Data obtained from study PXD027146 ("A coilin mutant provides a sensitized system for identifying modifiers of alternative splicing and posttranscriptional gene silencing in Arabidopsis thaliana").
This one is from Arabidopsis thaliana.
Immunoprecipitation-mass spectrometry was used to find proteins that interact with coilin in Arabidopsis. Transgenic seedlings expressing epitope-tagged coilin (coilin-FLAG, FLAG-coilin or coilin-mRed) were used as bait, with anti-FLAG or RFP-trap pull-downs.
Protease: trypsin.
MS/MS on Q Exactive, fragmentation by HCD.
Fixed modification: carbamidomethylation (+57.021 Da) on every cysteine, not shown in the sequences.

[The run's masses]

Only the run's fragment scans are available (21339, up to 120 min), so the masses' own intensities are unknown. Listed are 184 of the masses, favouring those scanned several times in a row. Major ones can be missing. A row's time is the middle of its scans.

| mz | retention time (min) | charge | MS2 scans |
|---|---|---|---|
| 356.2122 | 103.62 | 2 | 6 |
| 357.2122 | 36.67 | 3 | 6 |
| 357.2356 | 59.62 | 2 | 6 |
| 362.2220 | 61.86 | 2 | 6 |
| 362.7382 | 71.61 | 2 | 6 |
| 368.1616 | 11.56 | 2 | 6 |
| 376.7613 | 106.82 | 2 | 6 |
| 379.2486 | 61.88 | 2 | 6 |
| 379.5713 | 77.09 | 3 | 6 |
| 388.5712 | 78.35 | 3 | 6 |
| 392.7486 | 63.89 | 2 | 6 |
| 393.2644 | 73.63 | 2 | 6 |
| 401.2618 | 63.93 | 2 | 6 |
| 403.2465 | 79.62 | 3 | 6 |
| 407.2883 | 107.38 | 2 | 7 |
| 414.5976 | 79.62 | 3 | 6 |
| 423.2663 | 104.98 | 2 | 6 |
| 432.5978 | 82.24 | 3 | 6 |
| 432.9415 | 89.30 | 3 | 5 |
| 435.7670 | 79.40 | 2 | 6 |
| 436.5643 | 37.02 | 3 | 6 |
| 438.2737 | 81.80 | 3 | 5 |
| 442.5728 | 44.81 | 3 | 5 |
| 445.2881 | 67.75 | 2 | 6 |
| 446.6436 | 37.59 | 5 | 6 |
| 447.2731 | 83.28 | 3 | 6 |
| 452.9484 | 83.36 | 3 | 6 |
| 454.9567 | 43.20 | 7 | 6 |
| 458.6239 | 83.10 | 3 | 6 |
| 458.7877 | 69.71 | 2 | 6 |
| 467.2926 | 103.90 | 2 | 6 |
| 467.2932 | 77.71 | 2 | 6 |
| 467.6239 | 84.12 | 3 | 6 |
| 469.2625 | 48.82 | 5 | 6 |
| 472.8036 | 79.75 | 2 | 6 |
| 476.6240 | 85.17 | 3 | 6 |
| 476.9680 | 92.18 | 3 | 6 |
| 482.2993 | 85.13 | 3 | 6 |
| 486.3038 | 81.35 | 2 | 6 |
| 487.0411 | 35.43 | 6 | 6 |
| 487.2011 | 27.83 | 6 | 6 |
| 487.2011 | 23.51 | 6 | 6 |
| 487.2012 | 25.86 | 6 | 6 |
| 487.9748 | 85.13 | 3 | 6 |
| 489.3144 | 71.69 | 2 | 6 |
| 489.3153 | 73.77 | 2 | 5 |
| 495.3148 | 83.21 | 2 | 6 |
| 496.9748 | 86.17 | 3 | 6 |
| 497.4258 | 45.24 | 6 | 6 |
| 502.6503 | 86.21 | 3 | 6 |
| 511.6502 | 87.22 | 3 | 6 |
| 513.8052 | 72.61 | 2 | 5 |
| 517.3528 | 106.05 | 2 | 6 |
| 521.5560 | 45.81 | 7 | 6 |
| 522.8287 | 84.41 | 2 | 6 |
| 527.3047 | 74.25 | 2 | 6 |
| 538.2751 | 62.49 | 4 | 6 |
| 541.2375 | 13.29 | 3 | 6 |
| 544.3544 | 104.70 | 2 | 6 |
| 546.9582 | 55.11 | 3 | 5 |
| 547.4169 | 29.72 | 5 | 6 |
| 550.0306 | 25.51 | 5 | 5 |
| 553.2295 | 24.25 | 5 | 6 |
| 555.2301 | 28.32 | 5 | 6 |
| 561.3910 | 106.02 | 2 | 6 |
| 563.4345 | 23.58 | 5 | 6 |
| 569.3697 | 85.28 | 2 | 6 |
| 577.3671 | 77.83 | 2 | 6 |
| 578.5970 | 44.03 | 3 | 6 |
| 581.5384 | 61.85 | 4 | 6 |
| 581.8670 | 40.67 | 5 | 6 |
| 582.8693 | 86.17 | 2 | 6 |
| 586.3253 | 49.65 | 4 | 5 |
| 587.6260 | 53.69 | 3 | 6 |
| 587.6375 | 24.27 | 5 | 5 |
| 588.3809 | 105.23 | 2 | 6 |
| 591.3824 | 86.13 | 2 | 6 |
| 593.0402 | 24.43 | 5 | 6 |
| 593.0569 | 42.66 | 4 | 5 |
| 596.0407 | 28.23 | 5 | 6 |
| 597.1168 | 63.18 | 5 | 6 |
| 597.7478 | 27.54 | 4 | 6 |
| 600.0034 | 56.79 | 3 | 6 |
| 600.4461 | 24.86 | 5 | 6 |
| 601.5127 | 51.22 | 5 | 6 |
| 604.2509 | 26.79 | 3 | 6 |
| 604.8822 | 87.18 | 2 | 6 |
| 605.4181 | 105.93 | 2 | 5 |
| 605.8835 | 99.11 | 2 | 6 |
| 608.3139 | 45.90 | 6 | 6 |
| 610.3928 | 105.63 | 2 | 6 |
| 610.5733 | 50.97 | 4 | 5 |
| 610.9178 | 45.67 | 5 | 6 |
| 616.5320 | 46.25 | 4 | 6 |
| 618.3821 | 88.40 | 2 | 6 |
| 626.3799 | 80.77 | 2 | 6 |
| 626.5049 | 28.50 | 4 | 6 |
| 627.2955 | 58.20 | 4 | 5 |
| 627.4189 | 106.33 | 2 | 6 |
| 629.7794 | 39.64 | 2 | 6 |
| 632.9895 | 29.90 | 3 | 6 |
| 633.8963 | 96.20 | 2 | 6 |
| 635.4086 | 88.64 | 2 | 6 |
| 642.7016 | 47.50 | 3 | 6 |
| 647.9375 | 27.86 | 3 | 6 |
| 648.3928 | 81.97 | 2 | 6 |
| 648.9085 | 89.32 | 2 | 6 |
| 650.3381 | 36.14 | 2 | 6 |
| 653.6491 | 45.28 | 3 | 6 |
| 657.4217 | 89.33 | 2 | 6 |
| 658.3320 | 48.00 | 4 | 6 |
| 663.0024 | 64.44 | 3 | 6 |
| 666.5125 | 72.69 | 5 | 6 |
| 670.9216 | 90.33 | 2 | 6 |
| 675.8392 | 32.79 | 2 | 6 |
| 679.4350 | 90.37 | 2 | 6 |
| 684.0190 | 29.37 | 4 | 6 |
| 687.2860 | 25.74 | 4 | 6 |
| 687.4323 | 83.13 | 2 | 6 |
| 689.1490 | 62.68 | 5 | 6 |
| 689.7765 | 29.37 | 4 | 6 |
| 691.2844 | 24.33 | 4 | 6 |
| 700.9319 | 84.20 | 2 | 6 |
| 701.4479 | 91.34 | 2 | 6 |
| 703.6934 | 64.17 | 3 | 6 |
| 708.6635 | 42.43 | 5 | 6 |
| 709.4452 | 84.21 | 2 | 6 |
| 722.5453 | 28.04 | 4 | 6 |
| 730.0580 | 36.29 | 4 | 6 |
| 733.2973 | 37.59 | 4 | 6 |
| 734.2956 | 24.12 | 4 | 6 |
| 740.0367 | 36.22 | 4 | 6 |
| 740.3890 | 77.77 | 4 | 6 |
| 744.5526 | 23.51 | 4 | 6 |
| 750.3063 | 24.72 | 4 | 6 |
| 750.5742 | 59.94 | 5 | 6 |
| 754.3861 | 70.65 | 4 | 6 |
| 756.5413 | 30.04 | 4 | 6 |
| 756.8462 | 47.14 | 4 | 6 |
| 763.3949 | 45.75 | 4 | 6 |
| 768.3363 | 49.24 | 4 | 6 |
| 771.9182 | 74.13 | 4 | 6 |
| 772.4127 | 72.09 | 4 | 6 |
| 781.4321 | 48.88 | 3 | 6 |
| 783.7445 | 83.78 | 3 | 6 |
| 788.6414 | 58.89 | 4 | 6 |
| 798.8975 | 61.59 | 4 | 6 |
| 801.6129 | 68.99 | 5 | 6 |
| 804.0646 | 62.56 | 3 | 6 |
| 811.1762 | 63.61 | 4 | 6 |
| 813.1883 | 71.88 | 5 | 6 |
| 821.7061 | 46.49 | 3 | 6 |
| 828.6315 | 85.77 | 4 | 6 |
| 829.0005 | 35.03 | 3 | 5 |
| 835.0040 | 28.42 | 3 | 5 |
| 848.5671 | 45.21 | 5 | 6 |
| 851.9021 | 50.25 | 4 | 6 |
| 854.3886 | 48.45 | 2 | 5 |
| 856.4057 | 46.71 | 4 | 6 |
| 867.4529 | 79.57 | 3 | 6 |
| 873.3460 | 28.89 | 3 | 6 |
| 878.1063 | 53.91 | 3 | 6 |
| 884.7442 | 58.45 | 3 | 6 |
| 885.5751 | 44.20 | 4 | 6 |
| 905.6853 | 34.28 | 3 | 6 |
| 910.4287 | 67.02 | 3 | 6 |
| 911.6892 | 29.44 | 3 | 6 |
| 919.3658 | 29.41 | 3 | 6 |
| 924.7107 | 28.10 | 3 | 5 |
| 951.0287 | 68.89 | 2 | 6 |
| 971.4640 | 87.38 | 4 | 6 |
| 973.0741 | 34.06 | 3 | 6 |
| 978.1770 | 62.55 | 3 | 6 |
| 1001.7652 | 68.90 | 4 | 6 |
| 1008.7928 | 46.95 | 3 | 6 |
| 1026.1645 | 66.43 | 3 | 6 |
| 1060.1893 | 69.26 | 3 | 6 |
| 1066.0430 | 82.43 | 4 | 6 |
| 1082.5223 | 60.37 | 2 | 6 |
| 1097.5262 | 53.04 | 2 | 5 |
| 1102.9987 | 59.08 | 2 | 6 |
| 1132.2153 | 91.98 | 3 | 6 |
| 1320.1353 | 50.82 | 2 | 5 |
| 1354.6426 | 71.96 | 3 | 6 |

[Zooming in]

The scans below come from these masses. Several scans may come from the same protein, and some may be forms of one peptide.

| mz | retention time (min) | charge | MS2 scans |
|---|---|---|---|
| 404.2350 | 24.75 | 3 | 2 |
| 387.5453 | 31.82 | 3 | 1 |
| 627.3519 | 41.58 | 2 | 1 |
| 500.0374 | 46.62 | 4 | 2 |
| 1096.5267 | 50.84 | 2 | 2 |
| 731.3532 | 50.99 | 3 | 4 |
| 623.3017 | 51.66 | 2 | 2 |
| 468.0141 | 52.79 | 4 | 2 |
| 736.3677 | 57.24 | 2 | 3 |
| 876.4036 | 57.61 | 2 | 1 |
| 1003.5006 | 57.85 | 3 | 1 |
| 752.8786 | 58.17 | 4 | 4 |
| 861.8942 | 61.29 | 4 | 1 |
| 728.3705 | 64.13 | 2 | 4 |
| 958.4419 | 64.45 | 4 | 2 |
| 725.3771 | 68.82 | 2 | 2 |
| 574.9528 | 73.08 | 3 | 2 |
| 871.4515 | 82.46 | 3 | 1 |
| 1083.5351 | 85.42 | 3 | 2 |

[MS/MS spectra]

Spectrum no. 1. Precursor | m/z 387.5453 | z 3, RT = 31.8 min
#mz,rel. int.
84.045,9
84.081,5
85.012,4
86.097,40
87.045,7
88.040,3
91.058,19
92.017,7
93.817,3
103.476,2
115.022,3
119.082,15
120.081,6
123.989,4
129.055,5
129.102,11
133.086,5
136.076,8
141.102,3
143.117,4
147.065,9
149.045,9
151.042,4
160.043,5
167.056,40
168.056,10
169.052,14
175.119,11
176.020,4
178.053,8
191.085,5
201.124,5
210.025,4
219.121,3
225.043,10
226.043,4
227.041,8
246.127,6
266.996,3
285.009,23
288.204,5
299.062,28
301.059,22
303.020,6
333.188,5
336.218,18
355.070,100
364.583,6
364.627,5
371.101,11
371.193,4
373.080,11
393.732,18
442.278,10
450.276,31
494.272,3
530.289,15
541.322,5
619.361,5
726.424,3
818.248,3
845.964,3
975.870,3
Best candidate: TCIDINRLR (confidence 99%)
Source protein: Histone acetyltransferase type B catalytic subunit (HAG2, Q9FJT8)
Annotated peaks: 175.119 y1, 288.204 y2, 336.218 y5(2+), 393.732 y6(2+), 450.276 y7(2+), 530.289 y8(2+), 541.322 y4-17, 86.097 immonium L/I, 88.040 immonium D

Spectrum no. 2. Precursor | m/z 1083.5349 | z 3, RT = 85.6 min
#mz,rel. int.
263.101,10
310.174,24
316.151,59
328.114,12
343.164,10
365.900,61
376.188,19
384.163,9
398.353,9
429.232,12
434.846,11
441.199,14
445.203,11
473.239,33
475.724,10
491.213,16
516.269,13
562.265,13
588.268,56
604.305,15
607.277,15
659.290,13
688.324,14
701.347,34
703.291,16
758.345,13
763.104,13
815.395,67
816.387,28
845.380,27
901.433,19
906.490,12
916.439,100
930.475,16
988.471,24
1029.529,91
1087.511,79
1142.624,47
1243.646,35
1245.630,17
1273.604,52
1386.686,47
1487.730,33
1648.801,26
Best candidate: SVEISGDGKDVWIFDIDETLLTNIDYYK (confidence 99%)
Source protein: hypothetical protein (AT9943_LOCUS17021, A0A7G2F1H0)
Annotated peaks: 310.174 y2, 473.239 y3, 588.268 y4, 701.347 y5, 815.395 y6, 916.439 y7, 1029.529 y8, 1142.624 y9, 1243.646 y10, 1487.730 y12, 316.151 b3, 429.232 b4, 516.269 b5, 688.324 b7, 988.471 b10, 1087.511 b11, 1273.604 b12, 1386.686 b13, 1648.801 b15, 816.387 b15-17(2+), 263.101 int FD, 343.164 int NID, 376.188 int IFD, 491.213 int FDID, 562.265 int WIFD

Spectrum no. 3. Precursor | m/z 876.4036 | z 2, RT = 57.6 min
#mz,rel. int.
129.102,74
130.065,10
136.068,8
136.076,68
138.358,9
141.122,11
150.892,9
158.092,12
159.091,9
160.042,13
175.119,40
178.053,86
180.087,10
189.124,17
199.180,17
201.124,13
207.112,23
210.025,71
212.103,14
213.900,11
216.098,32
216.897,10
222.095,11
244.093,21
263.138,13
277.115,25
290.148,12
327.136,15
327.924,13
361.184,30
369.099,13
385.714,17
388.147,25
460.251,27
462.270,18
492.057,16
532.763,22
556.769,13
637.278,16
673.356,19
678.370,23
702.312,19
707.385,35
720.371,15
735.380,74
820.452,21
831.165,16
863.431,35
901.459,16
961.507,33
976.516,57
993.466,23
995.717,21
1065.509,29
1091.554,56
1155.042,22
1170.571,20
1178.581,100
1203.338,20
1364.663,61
Best candidate: SGDQWSDLQGFAVADR (confidence 99%)
Source protein: hypothetical protein (AT9943_LOCUS17021, A0A7G2F1H0)
Annotated peaks: 175.119 y1, 290.148 y2, 361.184 y3, 460.251 y4, 678.370 y6, 735.380 y7, 863.431 y8, 976.516 y9, 1091.554 y10, 1178.581 y11, 1364.663 y12, 388.147 b4, 158.092 y1-17, 159.091 immonium W

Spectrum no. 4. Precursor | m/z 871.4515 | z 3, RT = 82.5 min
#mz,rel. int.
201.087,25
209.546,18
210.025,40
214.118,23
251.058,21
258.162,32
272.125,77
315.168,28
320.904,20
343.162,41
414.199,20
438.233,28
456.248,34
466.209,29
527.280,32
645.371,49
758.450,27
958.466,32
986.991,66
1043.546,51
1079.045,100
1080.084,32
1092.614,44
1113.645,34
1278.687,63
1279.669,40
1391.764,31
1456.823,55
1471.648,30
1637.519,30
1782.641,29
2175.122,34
Best candidate: AEAAIAIGFDDFIADALRGTGVYQK (confidence 90%)
Source protein: Guanosine deaminase (GSDA, Q94BU8)
Annotated peaks: 438.233 y3, 1092.614 y10, 1278.687 y12, 1391.764 y13, 958.466 y17(2+), 986.991 y18(2+), 1043.546 y19(2+), 1079.045 y20(2+), 201.087 b2, 272.125 b3, 343.162 b4, 456.248 b5, 527.280 b6, 2175.122 b22, 315.168 a4

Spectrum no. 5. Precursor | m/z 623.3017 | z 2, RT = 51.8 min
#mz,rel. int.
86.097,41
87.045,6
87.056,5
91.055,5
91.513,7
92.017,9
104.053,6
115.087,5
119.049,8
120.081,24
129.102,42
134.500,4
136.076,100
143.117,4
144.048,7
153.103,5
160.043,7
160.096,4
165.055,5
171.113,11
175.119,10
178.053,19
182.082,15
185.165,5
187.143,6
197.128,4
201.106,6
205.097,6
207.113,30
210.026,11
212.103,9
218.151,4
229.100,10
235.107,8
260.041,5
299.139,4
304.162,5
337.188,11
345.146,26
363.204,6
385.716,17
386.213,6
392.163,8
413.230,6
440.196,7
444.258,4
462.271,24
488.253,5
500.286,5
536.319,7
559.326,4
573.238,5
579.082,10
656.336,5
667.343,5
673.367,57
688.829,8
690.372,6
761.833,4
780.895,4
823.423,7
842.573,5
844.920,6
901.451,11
Best candidate: SFKVPNPMYY (confidence 99%)
Source protein: hypothetical protein (AT9943_LOCUS17021, A0A7G2F1H0)
Annotated peaks: 182.082 y1, 345.146 y2, 573.238 y4, 235.107 b2, 363.204 b3, 462.271 b4, 559.326 b5, 673.367 b6, 337.188 b6(2+), 385.716 b7(2+), 901.451 b8, 444.258 b4-18, 656.336 b6-17, 207.113 a2, 197.128 int VP, 201.106 int PM-28, 212.103 int PN, 229.100 int PM, 392.163 int PMY, 440.196 int PNPM, 87.056 immonium N, 104.053 immonium M, 120.081 immonium F, 136.076 immonium Y

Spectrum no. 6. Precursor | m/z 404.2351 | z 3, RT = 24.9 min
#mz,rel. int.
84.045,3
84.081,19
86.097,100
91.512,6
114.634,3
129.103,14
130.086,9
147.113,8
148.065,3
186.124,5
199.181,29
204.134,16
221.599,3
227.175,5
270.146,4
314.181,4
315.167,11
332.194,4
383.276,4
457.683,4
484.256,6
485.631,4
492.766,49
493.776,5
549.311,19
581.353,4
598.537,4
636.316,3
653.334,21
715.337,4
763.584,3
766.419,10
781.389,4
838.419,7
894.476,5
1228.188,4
Best candidate: LLLRGPNDQGK (confidence 99%)
Source protein: hypothetical protein (AT9943_LOCUS17021, A0A7G2F1H0)
Annotated peaks: 147.113 y1, 204.134 y2, 332.194 y3, 715.337 y7, 492.766 y9(2+), 549.311 y10(2+), 227.175 b2, 129.103 y1-18, 130.086 y1-17, 186.124 y2-18, 314.181 y3-18, 315.167 y3-17, 484.256 y9-17(2+), 199.181 a2, 383.276 int LLR, 84.045 immonium Q-17, 84.081 immonium K-17, 86.097 immonium L/I

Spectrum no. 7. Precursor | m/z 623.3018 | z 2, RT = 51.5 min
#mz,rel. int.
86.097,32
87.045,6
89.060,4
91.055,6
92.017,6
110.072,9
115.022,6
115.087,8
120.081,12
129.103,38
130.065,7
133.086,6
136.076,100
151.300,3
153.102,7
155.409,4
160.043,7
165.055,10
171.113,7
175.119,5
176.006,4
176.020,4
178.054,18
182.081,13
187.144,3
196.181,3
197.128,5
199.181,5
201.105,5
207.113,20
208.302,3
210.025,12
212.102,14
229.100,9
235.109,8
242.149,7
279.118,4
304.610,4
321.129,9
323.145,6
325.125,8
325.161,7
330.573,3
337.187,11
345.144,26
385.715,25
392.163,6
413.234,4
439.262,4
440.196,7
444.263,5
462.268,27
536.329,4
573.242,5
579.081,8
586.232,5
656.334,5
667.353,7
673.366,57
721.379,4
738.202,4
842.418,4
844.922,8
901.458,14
Same precursor as scan 5 and at about the same time. Shared peaks include that scan's b4, b6, b6(2+), b7(2+), b8, y1, y2 and y4.
Best candidate: SFKVPNPMYY (confidence 99%)
Source protein: hypothetical protein (AT9943_LOCUS17021, A0A7G2F1H0)
Annotated peaks: 182.081 y1, 345.144 y2, 573.242 y4, 235.109 b2, 462.268 b4, 673.366 b6, 337.187 b6(2+), 385.715 b7(2+), 901.458 b8, 444.263 b4-18, 656.334 b6-17, 207.113 a2, 197.128 int VP, 201.105 int PM-28, 212.102 int PN, 229.100 int PM, 392.163 int PMY, 440.196 int PNPM, 120.081 immonium F, 136.076 immonium Y

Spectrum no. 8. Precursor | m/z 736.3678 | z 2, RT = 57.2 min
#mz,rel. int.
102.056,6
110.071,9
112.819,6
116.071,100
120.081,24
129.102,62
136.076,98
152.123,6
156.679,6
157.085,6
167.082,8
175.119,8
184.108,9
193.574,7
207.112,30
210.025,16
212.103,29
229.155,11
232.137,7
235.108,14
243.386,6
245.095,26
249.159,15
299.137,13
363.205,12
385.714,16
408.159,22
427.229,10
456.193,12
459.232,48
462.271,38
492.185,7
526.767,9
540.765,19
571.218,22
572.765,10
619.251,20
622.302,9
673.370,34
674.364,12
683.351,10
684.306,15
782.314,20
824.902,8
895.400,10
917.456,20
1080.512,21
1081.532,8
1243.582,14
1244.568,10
Compared with scan 7, this peptide measures about 226.13 Da heavier. The peaks in common include that scan's b2, b4, b6 and b7(2+).
Best candidate: SFKVPNPM[Oxidation]YYIP (confidence 99%)
Source protein: hypothetical protein (AT9943_LOCUS17021, A0A7G2F1H0)
Annotated peaks: 116.071 y1, 229.155 y2, 235.108 b2, 363.205 b3, 462.271 b4, 673.370 b6, 385.714 b7(2+), 917.456 b8, 459.232 b8(2+), 1080.512 b9, 540.765 b9(2+), 1243.582 b10, 207.112 a2, 184.108 int PN-28, 212.103 int PN, 245.095 int PM[Oxidation], 408.159 int PM[Oxidation]Y, 456.193 int PNPM[Oxidation], 571.218 int PM[Oxidation]YY, 619.251 int PNPM[Oxidation]Y, 684.306 int PM[Oxidation]YYI, 782.314 int PNPM[Oxidation]YY, 120.081 immonium F, 136.076 immonium Y

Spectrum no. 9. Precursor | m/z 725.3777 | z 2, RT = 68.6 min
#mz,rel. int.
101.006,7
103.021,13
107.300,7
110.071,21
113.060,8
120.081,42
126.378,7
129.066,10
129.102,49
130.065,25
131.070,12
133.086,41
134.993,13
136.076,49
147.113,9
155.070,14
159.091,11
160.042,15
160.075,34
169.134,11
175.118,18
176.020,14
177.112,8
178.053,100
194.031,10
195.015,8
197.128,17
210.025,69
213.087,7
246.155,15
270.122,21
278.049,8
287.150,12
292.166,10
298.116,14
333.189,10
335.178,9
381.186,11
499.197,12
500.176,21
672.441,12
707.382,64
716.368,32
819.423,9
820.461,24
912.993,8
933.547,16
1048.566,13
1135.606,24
Best candidate: QWSDLLGFAVASR (confidence 99%)
Source protein: hypothetical protein (AT9943_LOCUS17021, A0A7G2F1H0)
Annotated peaks: 175.118 y1, 333.189 y3, 707.382 y7, 820.461 y8, 933.547 y9, 1048.566 y10, 1135.606 y11, 298.116 b2-17, 499.197 b4-18, 500.176 b4-17, 287.150 a2, 716.368 precursor-18(2+), 120.081 immonium F, 159.091 immonium W

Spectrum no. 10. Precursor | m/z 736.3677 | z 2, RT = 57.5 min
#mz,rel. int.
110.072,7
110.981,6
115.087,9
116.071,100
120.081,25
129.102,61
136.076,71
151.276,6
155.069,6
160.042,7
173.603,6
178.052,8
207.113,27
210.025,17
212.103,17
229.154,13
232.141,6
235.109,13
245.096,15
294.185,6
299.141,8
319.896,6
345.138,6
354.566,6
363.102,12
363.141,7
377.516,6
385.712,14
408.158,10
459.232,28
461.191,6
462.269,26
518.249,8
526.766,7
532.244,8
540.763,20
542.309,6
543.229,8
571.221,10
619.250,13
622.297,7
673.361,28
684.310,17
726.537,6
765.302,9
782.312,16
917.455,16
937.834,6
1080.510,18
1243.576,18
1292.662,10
Same precursor as scan 8 and at about the same time. Shared peaks include that scan's b7(2+), b8, b8(2+), b9, b9(2+), b10, y1 and y2.
Best candidate: SFKVPNPM[Oxidation]YYIP (confidence 99%)
Source protein: hypothetical protein (AT9943_LOCUS17021, A0A7G2F1H0)
Annotated peaks: 116.071 y1, 229.154 y2, 235.109 b2, 462.269 b4, 673.361 b6, 385.712 b7(2+), 917.455 b8, 459.232 b8(2+), 1080.510 b9, 540.763 b9(2+), 1243.576 b10, 622.297 b10(2+), 532.244 b9-17(2+), 1292.662 b11-64, 207.113 a2, 212.103 int PN, 245.096 int PM[Oxidation], 408.158 int PM[Oxidation]Y, 571.221 int PM[Oxidation]YY, 619.250 int PNPM[Oxidation]Y, 684.310 int PM[Oxidation]YYI, 782.312 int PNPM[Oxidation]YY, 120.081 immonium F, 136.076 immonium Y

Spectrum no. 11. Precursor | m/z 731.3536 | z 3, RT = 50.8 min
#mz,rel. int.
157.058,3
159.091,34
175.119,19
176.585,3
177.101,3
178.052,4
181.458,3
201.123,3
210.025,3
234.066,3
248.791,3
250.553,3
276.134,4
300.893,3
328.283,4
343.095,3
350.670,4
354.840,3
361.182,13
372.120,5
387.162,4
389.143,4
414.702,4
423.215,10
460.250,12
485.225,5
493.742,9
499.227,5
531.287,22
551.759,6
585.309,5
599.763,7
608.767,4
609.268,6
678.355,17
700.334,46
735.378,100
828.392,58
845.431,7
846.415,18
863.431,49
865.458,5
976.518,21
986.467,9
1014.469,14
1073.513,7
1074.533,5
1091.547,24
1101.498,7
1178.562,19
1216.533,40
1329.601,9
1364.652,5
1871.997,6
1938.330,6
Relative to scan 3, the neutral mass is about 440.25 Da heavier. Shared peaks include scan 3's y4, y6, y7, y8, y9, y10, y11 and y12. Moved by the same mass: scan 3's b4 to 828.392 (b8 here).
Best candidate: IRGNSGDQWSDLQGFAVADR (confidence 99%)
Source protein: hypothetical protein (AT9943_LOCUS17021, A0A7G2F1H0)
Annotated peaks: 175.119 y1, 361.182 y3, 460.250 y4, 531.287 y5, 678.355 y6, 735.378 y7, 863.431 y8, 976.518 y9, 1091.547 y10, 1178.562 y11, 1364.652 y12, 585.309 b6, 700.334 b7, 350.670 b7(2+), 828.392 b8, 414.702 b8(2+), 1014.469 b9, 1101.498 b10, 1216.533 b11, 608.767 b11(2+), 1329.601 b12, 845.431 y8-18, 846.415 y8-17, 423.215 y8-18(2+), 499.227 b9-17(2+), 599.763 b11-18(2+), 1073.513 a10, 276.134 int GFA, 389.143 int WSD, 159.091 immonium W, 609.268 b11(2+)+i

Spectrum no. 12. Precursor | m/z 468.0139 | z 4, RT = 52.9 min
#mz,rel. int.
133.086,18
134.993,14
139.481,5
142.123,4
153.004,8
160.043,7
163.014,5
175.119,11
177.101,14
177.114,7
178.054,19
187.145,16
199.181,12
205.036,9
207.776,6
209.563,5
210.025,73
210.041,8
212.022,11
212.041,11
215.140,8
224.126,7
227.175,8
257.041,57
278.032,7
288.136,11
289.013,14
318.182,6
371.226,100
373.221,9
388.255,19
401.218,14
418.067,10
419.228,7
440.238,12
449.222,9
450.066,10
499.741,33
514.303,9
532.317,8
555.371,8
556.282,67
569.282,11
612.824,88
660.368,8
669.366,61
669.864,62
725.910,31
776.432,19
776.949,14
Best candidate: LGFTIILLTGRDEHQR (confidence 99%)
Source protein: hypothetical protein (AT9943_LOCUS17021, A0A7G2F1H0)
Annotated peaks: 175.119 y1, 440.238 y3, 569.282 y4, 449.222 y7(2+), 499.741 y8(2+), 556.282 y9(2+), 612.824 y10(2+), 669.366 y11(2+), 725.910 y12(2+), 776.432 y13(2+), 318.182 b3, 419.228 b4, 532.317 b5, 660.368 y11-18(2+), 401.218 b4-18, 514.303 b5-18, 669.864 y11(2+)+i

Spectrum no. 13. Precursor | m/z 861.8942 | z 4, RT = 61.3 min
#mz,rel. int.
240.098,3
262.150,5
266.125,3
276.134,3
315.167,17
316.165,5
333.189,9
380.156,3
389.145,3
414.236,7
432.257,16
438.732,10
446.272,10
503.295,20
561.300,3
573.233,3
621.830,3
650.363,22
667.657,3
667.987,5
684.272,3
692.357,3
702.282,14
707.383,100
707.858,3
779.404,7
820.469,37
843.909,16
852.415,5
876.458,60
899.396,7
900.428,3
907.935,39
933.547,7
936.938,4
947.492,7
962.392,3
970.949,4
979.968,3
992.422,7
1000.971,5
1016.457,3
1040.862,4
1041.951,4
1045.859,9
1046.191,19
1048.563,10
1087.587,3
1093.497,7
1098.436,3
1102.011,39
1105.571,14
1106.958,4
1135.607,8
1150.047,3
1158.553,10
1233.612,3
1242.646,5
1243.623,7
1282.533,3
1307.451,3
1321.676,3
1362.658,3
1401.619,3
Best candidate: AHGYGSEPYDDNKFSEWVEQGTAPAFDASLR (confidence 90%)
Source protein: hypothetical protein (AT9943_LOCUS17021, A0A7G2F1H0)
Annotated peaks: 446.272 y4, 561.300 y5, 779.404 y7, 876.458 y8, 438.732 y8(2+), 947.492 y9, 1048.563 y10, 1105.571 y11, 1233.612 y12, 1362.658 y13, 266.125 b3, 573.233 b6, 702.282 b7, 962.392 b9, 992.422 b17(2+), 1041.951 b18(2+), 684.272 b7-18, 316.165 int PAF

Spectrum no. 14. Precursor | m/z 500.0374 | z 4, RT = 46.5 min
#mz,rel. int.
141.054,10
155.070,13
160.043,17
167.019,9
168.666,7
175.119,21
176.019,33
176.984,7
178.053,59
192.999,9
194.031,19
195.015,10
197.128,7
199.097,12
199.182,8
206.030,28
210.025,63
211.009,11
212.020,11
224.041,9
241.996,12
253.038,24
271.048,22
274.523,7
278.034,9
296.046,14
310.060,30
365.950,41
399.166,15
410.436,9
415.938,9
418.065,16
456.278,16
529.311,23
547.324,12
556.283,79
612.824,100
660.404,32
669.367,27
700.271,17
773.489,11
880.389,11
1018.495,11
Relative to scan 12, this peptide measures about 128.09 Da heavier. Shared peaks include that scan's y1, y9(2+), y10(2+) and y11(2+). Moved by the same mass: scan 12's b4 to 547.324 (b5 here), b5 to 660.404 (b6 here).
Best candidate: KLGFTIILLTGRDEHQR (confidence 90%)
Source protein: hypothetical protein (AT9943_LOCUS17021, A0A7G2F1H0)
Annotated peaks: 175.119 y1, 556.283 y9(2+), 612.824 y10(2+), 669.367 y11(2+), 547.324 b5, 660.404 b6, 773.489 b7, 880.389 y7-17, 529.311 b5-18

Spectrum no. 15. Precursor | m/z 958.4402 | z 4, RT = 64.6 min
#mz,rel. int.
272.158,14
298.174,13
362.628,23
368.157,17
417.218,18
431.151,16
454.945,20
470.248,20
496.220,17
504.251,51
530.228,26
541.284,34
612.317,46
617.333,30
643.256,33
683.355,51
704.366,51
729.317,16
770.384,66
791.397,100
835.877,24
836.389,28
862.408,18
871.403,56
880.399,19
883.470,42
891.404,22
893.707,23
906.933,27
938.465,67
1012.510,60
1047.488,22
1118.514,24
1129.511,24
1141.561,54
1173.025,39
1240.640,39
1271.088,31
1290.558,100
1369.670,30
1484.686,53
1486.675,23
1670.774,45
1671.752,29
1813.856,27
Best candidate: SIKEAQETCAGDPVSGECVAAWDEVEELSAAASHAR (confidence 99%)
Source protein: Calvin cycle protein CP12-2, chloroplastic (CP12-2, Q9LZP9)
Annotated peaks: 470.248 y4, 541.284 y5, 612.317 y6, 683.355 y7, 770.384 y8, 883.470 y9, 1012.510 y10, 1141.561 y11, 1240.640 y12, 1369.670 y13, 1484.686 y14, 1670.774 y15, 835.877 y15(2+), 871.403 y16(2+), 906.933 y17(2+), 1129.511 y21(2+), 1173.025 y22(2+), 1271.088 y24(2+), 1047.488 b9, 1118.514 b10, 1290.558 b12, 1486.675 b14, 880.399 b17(2+), 862.408 y16-18(2+), 272.158 int LSA

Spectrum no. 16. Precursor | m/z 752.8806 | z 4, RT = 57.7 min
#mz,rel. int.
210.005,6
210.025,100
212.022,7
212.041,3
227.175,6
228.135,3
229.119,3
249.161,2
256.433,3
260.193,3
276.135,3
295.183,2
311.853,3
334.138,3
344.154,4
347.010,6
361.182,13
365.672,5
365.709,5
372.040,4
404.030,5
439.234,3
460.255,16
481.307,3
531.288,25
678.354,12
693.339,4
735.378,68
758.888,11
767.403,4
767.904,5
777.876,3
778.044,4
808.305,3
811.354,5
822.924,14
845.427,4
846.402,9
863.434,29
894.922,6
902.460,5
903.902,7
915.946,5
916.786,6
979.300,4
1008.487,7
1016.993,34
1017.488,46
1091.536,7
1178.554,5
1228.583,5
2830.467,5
Compared with scan 11, this peptide measures about 816.45 Da heavier. Shared peaks include scan 11's y3, y4, y5, y6, y7, y8 and y10. Shifted by that mass, divided by the ion's charge: scan 11's b7(2+) to 758.888 (b14(2+) here), b8(2+) to 822.924 (b15(2+) here), b11(2+) to 1016.993 (b18(2+) here).
Best candidate: LIEEGFKIRGNSGDQWSDLQGFAVADR (confidence 90%)
Source protein: hypothetical protein (AT9943_LOCUS17021, A0A7G2F1H0)
Annotated peaks: 361.182 y3, 460.255 y4, 531.288 y5, 678.354 y6, 735.378 y7, 863.434 y8, 1091.536 y10, 227.175 b2, 758.888 b14(2+), 822.924 b15(2+), 915.946 b16(2+), 1016.993 b18(2+), 344.154 y3-17, 845.427 y8-18, 846.402 y8-17, 1008.487 b18-17(2+), 229.119 int DL, 276.135 int GFA, 334.138 int EGF, 1017.488 b18(2+)+i

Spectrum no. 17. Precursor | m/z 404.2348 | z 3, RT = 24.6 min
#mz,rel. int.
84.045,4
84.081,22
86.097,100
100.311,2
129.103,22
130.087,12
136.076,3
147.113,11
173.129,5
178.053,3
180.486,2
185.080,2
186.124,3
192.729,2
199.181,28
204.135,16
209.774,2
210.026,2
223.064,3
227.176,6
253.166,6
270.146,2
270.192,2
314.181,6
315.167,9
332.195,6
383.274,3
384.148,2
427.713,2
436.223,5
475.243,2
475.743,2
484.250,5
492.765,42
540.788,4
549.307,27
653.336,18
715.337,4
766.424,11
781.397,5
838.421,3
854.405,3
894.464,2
Same precursor as scan 6 and at about the same time. The peaks in common include that scan's b2, y1, y2, y3, y7, y9(2+) and y10(2+).
Best candidate: LLLRGPNDQGK (confidence 99%)
Source protein: hypothetical protein (AT9943_LOCUS17021, A0A7G2F1H0)
Annotated peaks: 147.113 y1, 204.135 y2, 332.195 y3, 715.337 y7, 436.223 y8(2+), 492.765 y9(2+), 549.307 y10(2+), 227.176 b2, 129.103 y1-18, 130.087 y1-17, 186.124 y2-18, 314.181 y3-18, 315.167 y3-17, 854.405 y8-17, 427.713 y8-17(2+), 484.250 y9-17(2+), 199.181 a2, 270.192 int LR, 383.274 int LLR, 84.045 immonium Q-17, 84.081 immonium K-17, 86.097 immonium L/I

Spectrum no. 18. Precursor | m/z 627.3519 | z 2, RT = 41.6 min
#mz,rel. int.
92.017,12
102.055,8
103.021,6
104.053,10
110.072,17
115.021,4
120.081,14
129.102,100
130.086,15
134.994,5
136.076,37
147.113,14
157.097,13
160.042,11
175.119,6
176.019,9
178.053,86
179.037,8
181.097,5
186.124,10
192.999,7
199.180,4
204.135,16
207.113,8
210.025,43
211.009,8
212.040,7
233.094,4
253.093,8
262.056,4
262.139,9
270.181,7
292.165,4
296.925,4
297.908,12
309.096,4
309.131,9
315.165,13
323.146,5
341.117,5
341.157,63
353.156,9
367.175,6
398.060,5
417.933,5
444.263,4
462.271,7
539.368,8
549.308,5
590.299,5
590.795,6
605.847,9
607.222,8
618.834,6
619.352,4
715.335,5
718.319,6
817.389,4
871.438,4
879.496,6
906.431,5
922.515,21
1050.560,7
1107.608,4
Relative to scan 6, the neutral mass is about 43.01 Da heavier. Shared peaks include scan 6's y1, y2, y7 and y10(2+). Moved by the same mass: that scan's b2 to 270.181.
Best candidate: [Carbamyl]-LLLRGPNDQGK (confidence 90%)
Source protein: hypothetical protein (AT9943_LOCUS17021, A0A7G2F1H0)
Annotated peaks: 147.113 y1, 204.135 y2, 715.335 y7, 871.438 y8, 549.308 y10(2+), 157.097 b1, 270.181 b2, 539.368 b4, 922.515 b8, 130.086 y1-17, 186.124 y2-18, 315.165 y3-17, 129.102 a1, 618.834 precursor-17(2+)

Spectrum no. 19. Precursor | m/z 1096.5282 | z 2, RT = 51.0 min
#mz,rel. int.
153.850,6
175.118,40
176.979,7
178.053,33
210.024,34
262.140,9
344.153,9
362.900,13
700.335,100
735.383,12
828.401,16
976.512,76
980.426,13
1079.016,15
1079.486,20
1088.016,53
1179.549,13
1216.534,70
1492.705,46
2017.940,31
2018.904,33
The same neutral mass as scan 11, in a different charge state and at about the same time. The peaks in common include scan 11's b7, b8, b11, y1, y7 and y9.
Best candidate: IRGNSGDQWSDLQGFAVADR (confidence 90%)
Source protein: hypothetical protein (AT9943_LOCUS17021, A0A7G2F1H0)
Annotated peaks: 175.118 y1, 735.383 y7, 976.512 y9, 1492.705 y13, 700.335 b7, 828.401 b8, 1216.534 b11, 2017.940 b19, 344.153 y3-17, 1088.016 precursor-17(2+)

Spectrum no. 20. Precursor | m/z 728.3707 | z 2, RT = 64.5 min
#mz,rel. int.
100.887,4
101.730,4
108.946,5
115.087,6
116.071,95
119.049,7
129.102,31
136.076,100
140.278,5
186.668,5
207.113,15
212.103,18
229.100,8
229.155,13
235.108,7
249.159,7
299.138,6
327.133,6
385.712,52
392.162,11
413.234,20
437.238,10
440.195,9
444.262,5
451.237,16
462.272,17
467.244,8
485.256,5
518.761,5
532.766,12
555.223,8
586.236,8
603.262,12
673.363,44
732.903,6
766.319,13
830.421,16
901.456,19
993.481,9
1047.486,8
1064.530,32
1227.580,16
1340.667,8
Relative to scan 10, the neutral mass is about 15.99 Da lighter. Shared peaks include scan 10's b2, b4, b6, b7(2+), y1 and y2. Shifted by that mass, divided by the ion's charge: that scan's b8 to 901.456, b8(2+) to 451.237, b9 to 1064.530, b9(2+) to 532.766, b10 to 1227.580.
Best candidate: SFKVPNPMYYIP (confidence 99%)
Source protein: hypothetical protein (AT9943_LOCUS17021, A0A7G2F1H0)
Annotated peaks: 116.071 y1, 229.155 y2, 235.108 b2, 462.272 b4, 673.363 b6, 385.712 b7(2+), 901.456 b8, 451.237 b8(2+), 1064.530 b9, 532.766 b9(2+), 1227.580 b10, 1340.667 b11, 444.262 b4-18, 1047.486 b9-17, 207.113 a2, 212.103 int PN, 229.100 int PM, 299.138 int YY-28, 327.133 int YY, 392.162 int PMY, 440.195 int PNPM, 603.262 int PNPMY, 766.319 int PNPMYY, 136.076 immonium Y

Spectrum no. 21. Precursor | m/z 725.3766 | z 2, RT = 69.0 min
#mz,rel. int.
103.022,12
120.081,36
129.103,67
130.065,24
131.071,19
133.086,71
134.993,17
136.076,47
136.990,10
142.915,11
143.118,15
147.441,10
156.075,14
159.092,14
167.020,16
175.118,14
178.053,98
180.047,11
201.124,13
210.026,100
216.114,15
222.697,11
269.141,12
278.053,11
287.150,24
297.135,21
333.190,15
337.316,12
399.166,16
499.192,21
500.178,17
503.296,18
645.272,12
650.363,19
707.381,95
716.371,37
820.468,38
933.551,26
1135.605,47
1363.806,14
Same precursor as scan 9 and at about the same time. The peaks in common include that scan's y1, y3, y7, y8, y9 and y11.
Best candidate: QWSDLLGFAVASR (confidence 99%)
Source protein: hypothetical protein (AT9943_LOCUS17021, A0A7G2F1H0)
Annotated peaks: 175.118 y1, 333.190 y3, 503.296 y5, 650.363 y6, 707.381 y7, 820.468 y8, 933.551 y9, 1135.605 y11, 297.135 b2-18, 499.192 b4-18, 500.178 b4-17, 287.150 a2, 716.371 precursor-18(2+), 120.081 immonium F, 159.092 immonium W

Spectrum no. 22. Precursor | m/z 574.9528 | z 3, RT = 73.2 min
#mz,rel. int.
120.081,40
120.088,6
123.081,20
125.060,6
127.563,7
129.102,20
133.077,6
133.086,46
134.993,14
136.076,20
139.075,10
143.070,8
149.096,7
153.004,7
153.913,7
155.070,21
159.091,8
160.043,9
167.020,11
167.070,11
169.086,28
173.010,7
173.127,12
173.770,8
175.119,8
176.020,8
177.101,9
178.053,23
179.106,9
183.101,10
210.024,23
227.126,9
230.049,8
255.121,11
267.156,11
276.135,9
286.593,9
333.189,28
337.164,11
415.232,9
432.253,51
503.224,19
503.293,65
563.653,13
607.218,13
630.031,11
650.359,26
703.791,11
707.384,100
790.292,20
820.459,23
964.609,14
Compared with scan 9, this peptide measures about 273.10 Da heavier. The peaks in common include scan 9's y1, y3, y7 and y8.
Best candidate: TGDQWSDLLGFAVASR (confidence 99%)
Source protein: hypothetical protein (AT9943_LOCUS17021, A0A7G2F1H0)
Annotated peaks: 175.119 y1, 333.189 y3, 432.253 y4, 503.293 y5, 650.359 y6, 707.384 y7, 820.459 y8, 790.292 b7, 415.232 y4-17, 276.135 int GFA, 120.081 immonium F, 159.091 immonium W

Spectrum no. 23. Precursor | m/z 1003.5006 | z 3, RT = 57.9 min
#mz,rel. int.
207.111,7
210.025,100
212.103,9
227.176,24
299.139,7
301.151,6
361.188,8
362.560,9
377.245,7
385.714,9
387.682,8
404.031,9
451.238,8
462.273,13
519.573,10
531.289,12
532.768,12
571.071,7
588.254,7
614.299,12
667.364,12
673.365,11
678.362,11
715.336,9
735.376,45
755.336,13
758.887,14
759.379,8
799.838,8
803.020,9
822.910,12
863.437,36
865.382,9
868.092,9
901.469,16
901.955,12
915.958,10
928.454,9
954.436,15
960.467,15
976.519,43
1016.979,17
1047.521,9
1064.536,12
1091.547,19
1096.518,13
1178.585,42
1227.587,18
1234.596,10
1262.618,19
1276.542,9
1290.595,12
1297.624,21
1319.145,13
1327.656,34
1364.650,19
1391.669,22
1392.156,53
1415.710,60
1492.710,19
Same neutral mass as scan 16, in a different charge state and at about the same time. Shared peaks include that scan's b16(2+), b18(2+), y3, y5, y6, y7, y8 and y10.
Best candidate: LIEEGFKIRGNSGDQWSDLQGFAVADR (confidence 99%)
Source protein: hypothetical protein (AT9943_LOCUS17021, A0A7G2F1H0)
Annotated peaks: 361.188 y3, 531.289 y5, 678.362 y6, 735.376 y7, 863.437 y8, 976.519 y9, 1091.547 y10, 1178.585 y11, 1364.650 y12, 1492.710 y13, 1096.518 y20(2+), 1262.618 y23(2+), 1391.669 y25(2+), 227.176 b2, 758.887 b14(2+), 822.910 b15(2+), 915.958 b16(2+), 1016.979 b18(2+), 1064.536 b19-18(2+)

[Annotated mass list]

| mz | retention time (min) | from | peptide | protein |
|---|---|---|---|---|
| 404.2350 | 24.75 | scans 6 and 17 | LLLRGPNDQGK | hypothetical protein (A0A7G2F1H0) |
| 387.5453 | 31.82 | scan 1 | TCIDINRLR | HAG2 |
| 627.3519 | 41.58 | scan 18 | [Carbamyl]-LLLRGPNDQGK | hypothetical protein (A0A7G2F1H0) |
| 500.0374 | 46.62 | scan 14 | KLGFTIILLTGRDEHQR | hypothetical protein (A0A7G2F1H0) |
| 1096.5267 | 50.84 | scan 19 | IRGNSGDQWSDLQGFAVADR | hypothetical protein (A0A7G2F1H0) |
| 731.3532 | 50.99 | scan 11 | IRGNSGDQWSDLQGFAVADR | hypothetical protein (A0A7G2F1H0) |
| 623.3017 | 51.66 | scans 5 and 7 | SFKVPNPMYY | hypothetical protein (A0A7G2F1H0) |
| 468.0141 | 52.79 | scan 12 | LGFTIILLTGRDEHQR | hypothetical protein (A0A7G2F1H0) |
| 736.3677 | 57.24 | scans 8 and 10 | SFKVPNPM[Oxidation]YYIP | hypothetical protein (A0A7G2F1H0) |
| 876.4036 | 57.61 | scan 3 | SGDQWSDLQGFAVADR | hypothetical protein (A0A7G2F1H0) |
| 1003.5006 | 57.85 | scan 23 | LIEEGFKIRGNSGDQWSDLQGFAVADR | hypothetical protein (A0A7G2F1H0) |
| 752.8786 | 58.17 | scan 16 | LIEEGFKIRGNSGDQWSDLQGFAVADR | hypothetical protein (A0A7G2F1H0) |
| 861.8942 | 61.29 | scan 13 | AHGYGSEPYDDNKFSEWVEQGTAPAFDASLR | hypothetical protein (A0A7G2F1H0) |
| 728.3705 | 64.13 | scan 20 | SFKVPNPMYYIP | hypothetical protein (A0A7G2F1H0) |
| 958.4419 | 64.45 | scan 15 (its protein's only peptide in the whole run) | SIKEAQETCAGDPVSGECVAAWDEVEELSAAASHAR | CP12-2 (rests on one peptide) |
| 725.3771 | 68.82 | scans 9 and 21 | QWSDLLGFAVASR | hypothetical protein (A0A7G2F1H0) |
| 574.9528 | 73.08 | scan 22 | TGDQWSDLLGFAVASR | hypothetical protein (A0A7G2F1H0) |
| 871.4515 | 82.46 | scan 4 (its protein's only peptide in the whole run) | AEAAIAIGFDDFIADALRGTGVYQK | GSDA (rests on one peptide) |
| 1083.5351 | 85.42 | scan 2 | SVEISGDGKDVWIFDIDETLLTNIDYYK | hypothetical protein (A0A7G2F1H0) |

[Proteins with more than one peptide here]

- Scans 2, 3, 5, 6, 7, 8, 9, 10, 11, 12, 13, 14, 16, 17, 18, 19, 20, 21, 22 and 23: 12 peptides of hypothetical protein (AT9943_LOCUS17021, A0A7G2F1H0). These scans cover residues 229-244, 341-399, 406-422, 440-450 and 463-501 of its 501 residues.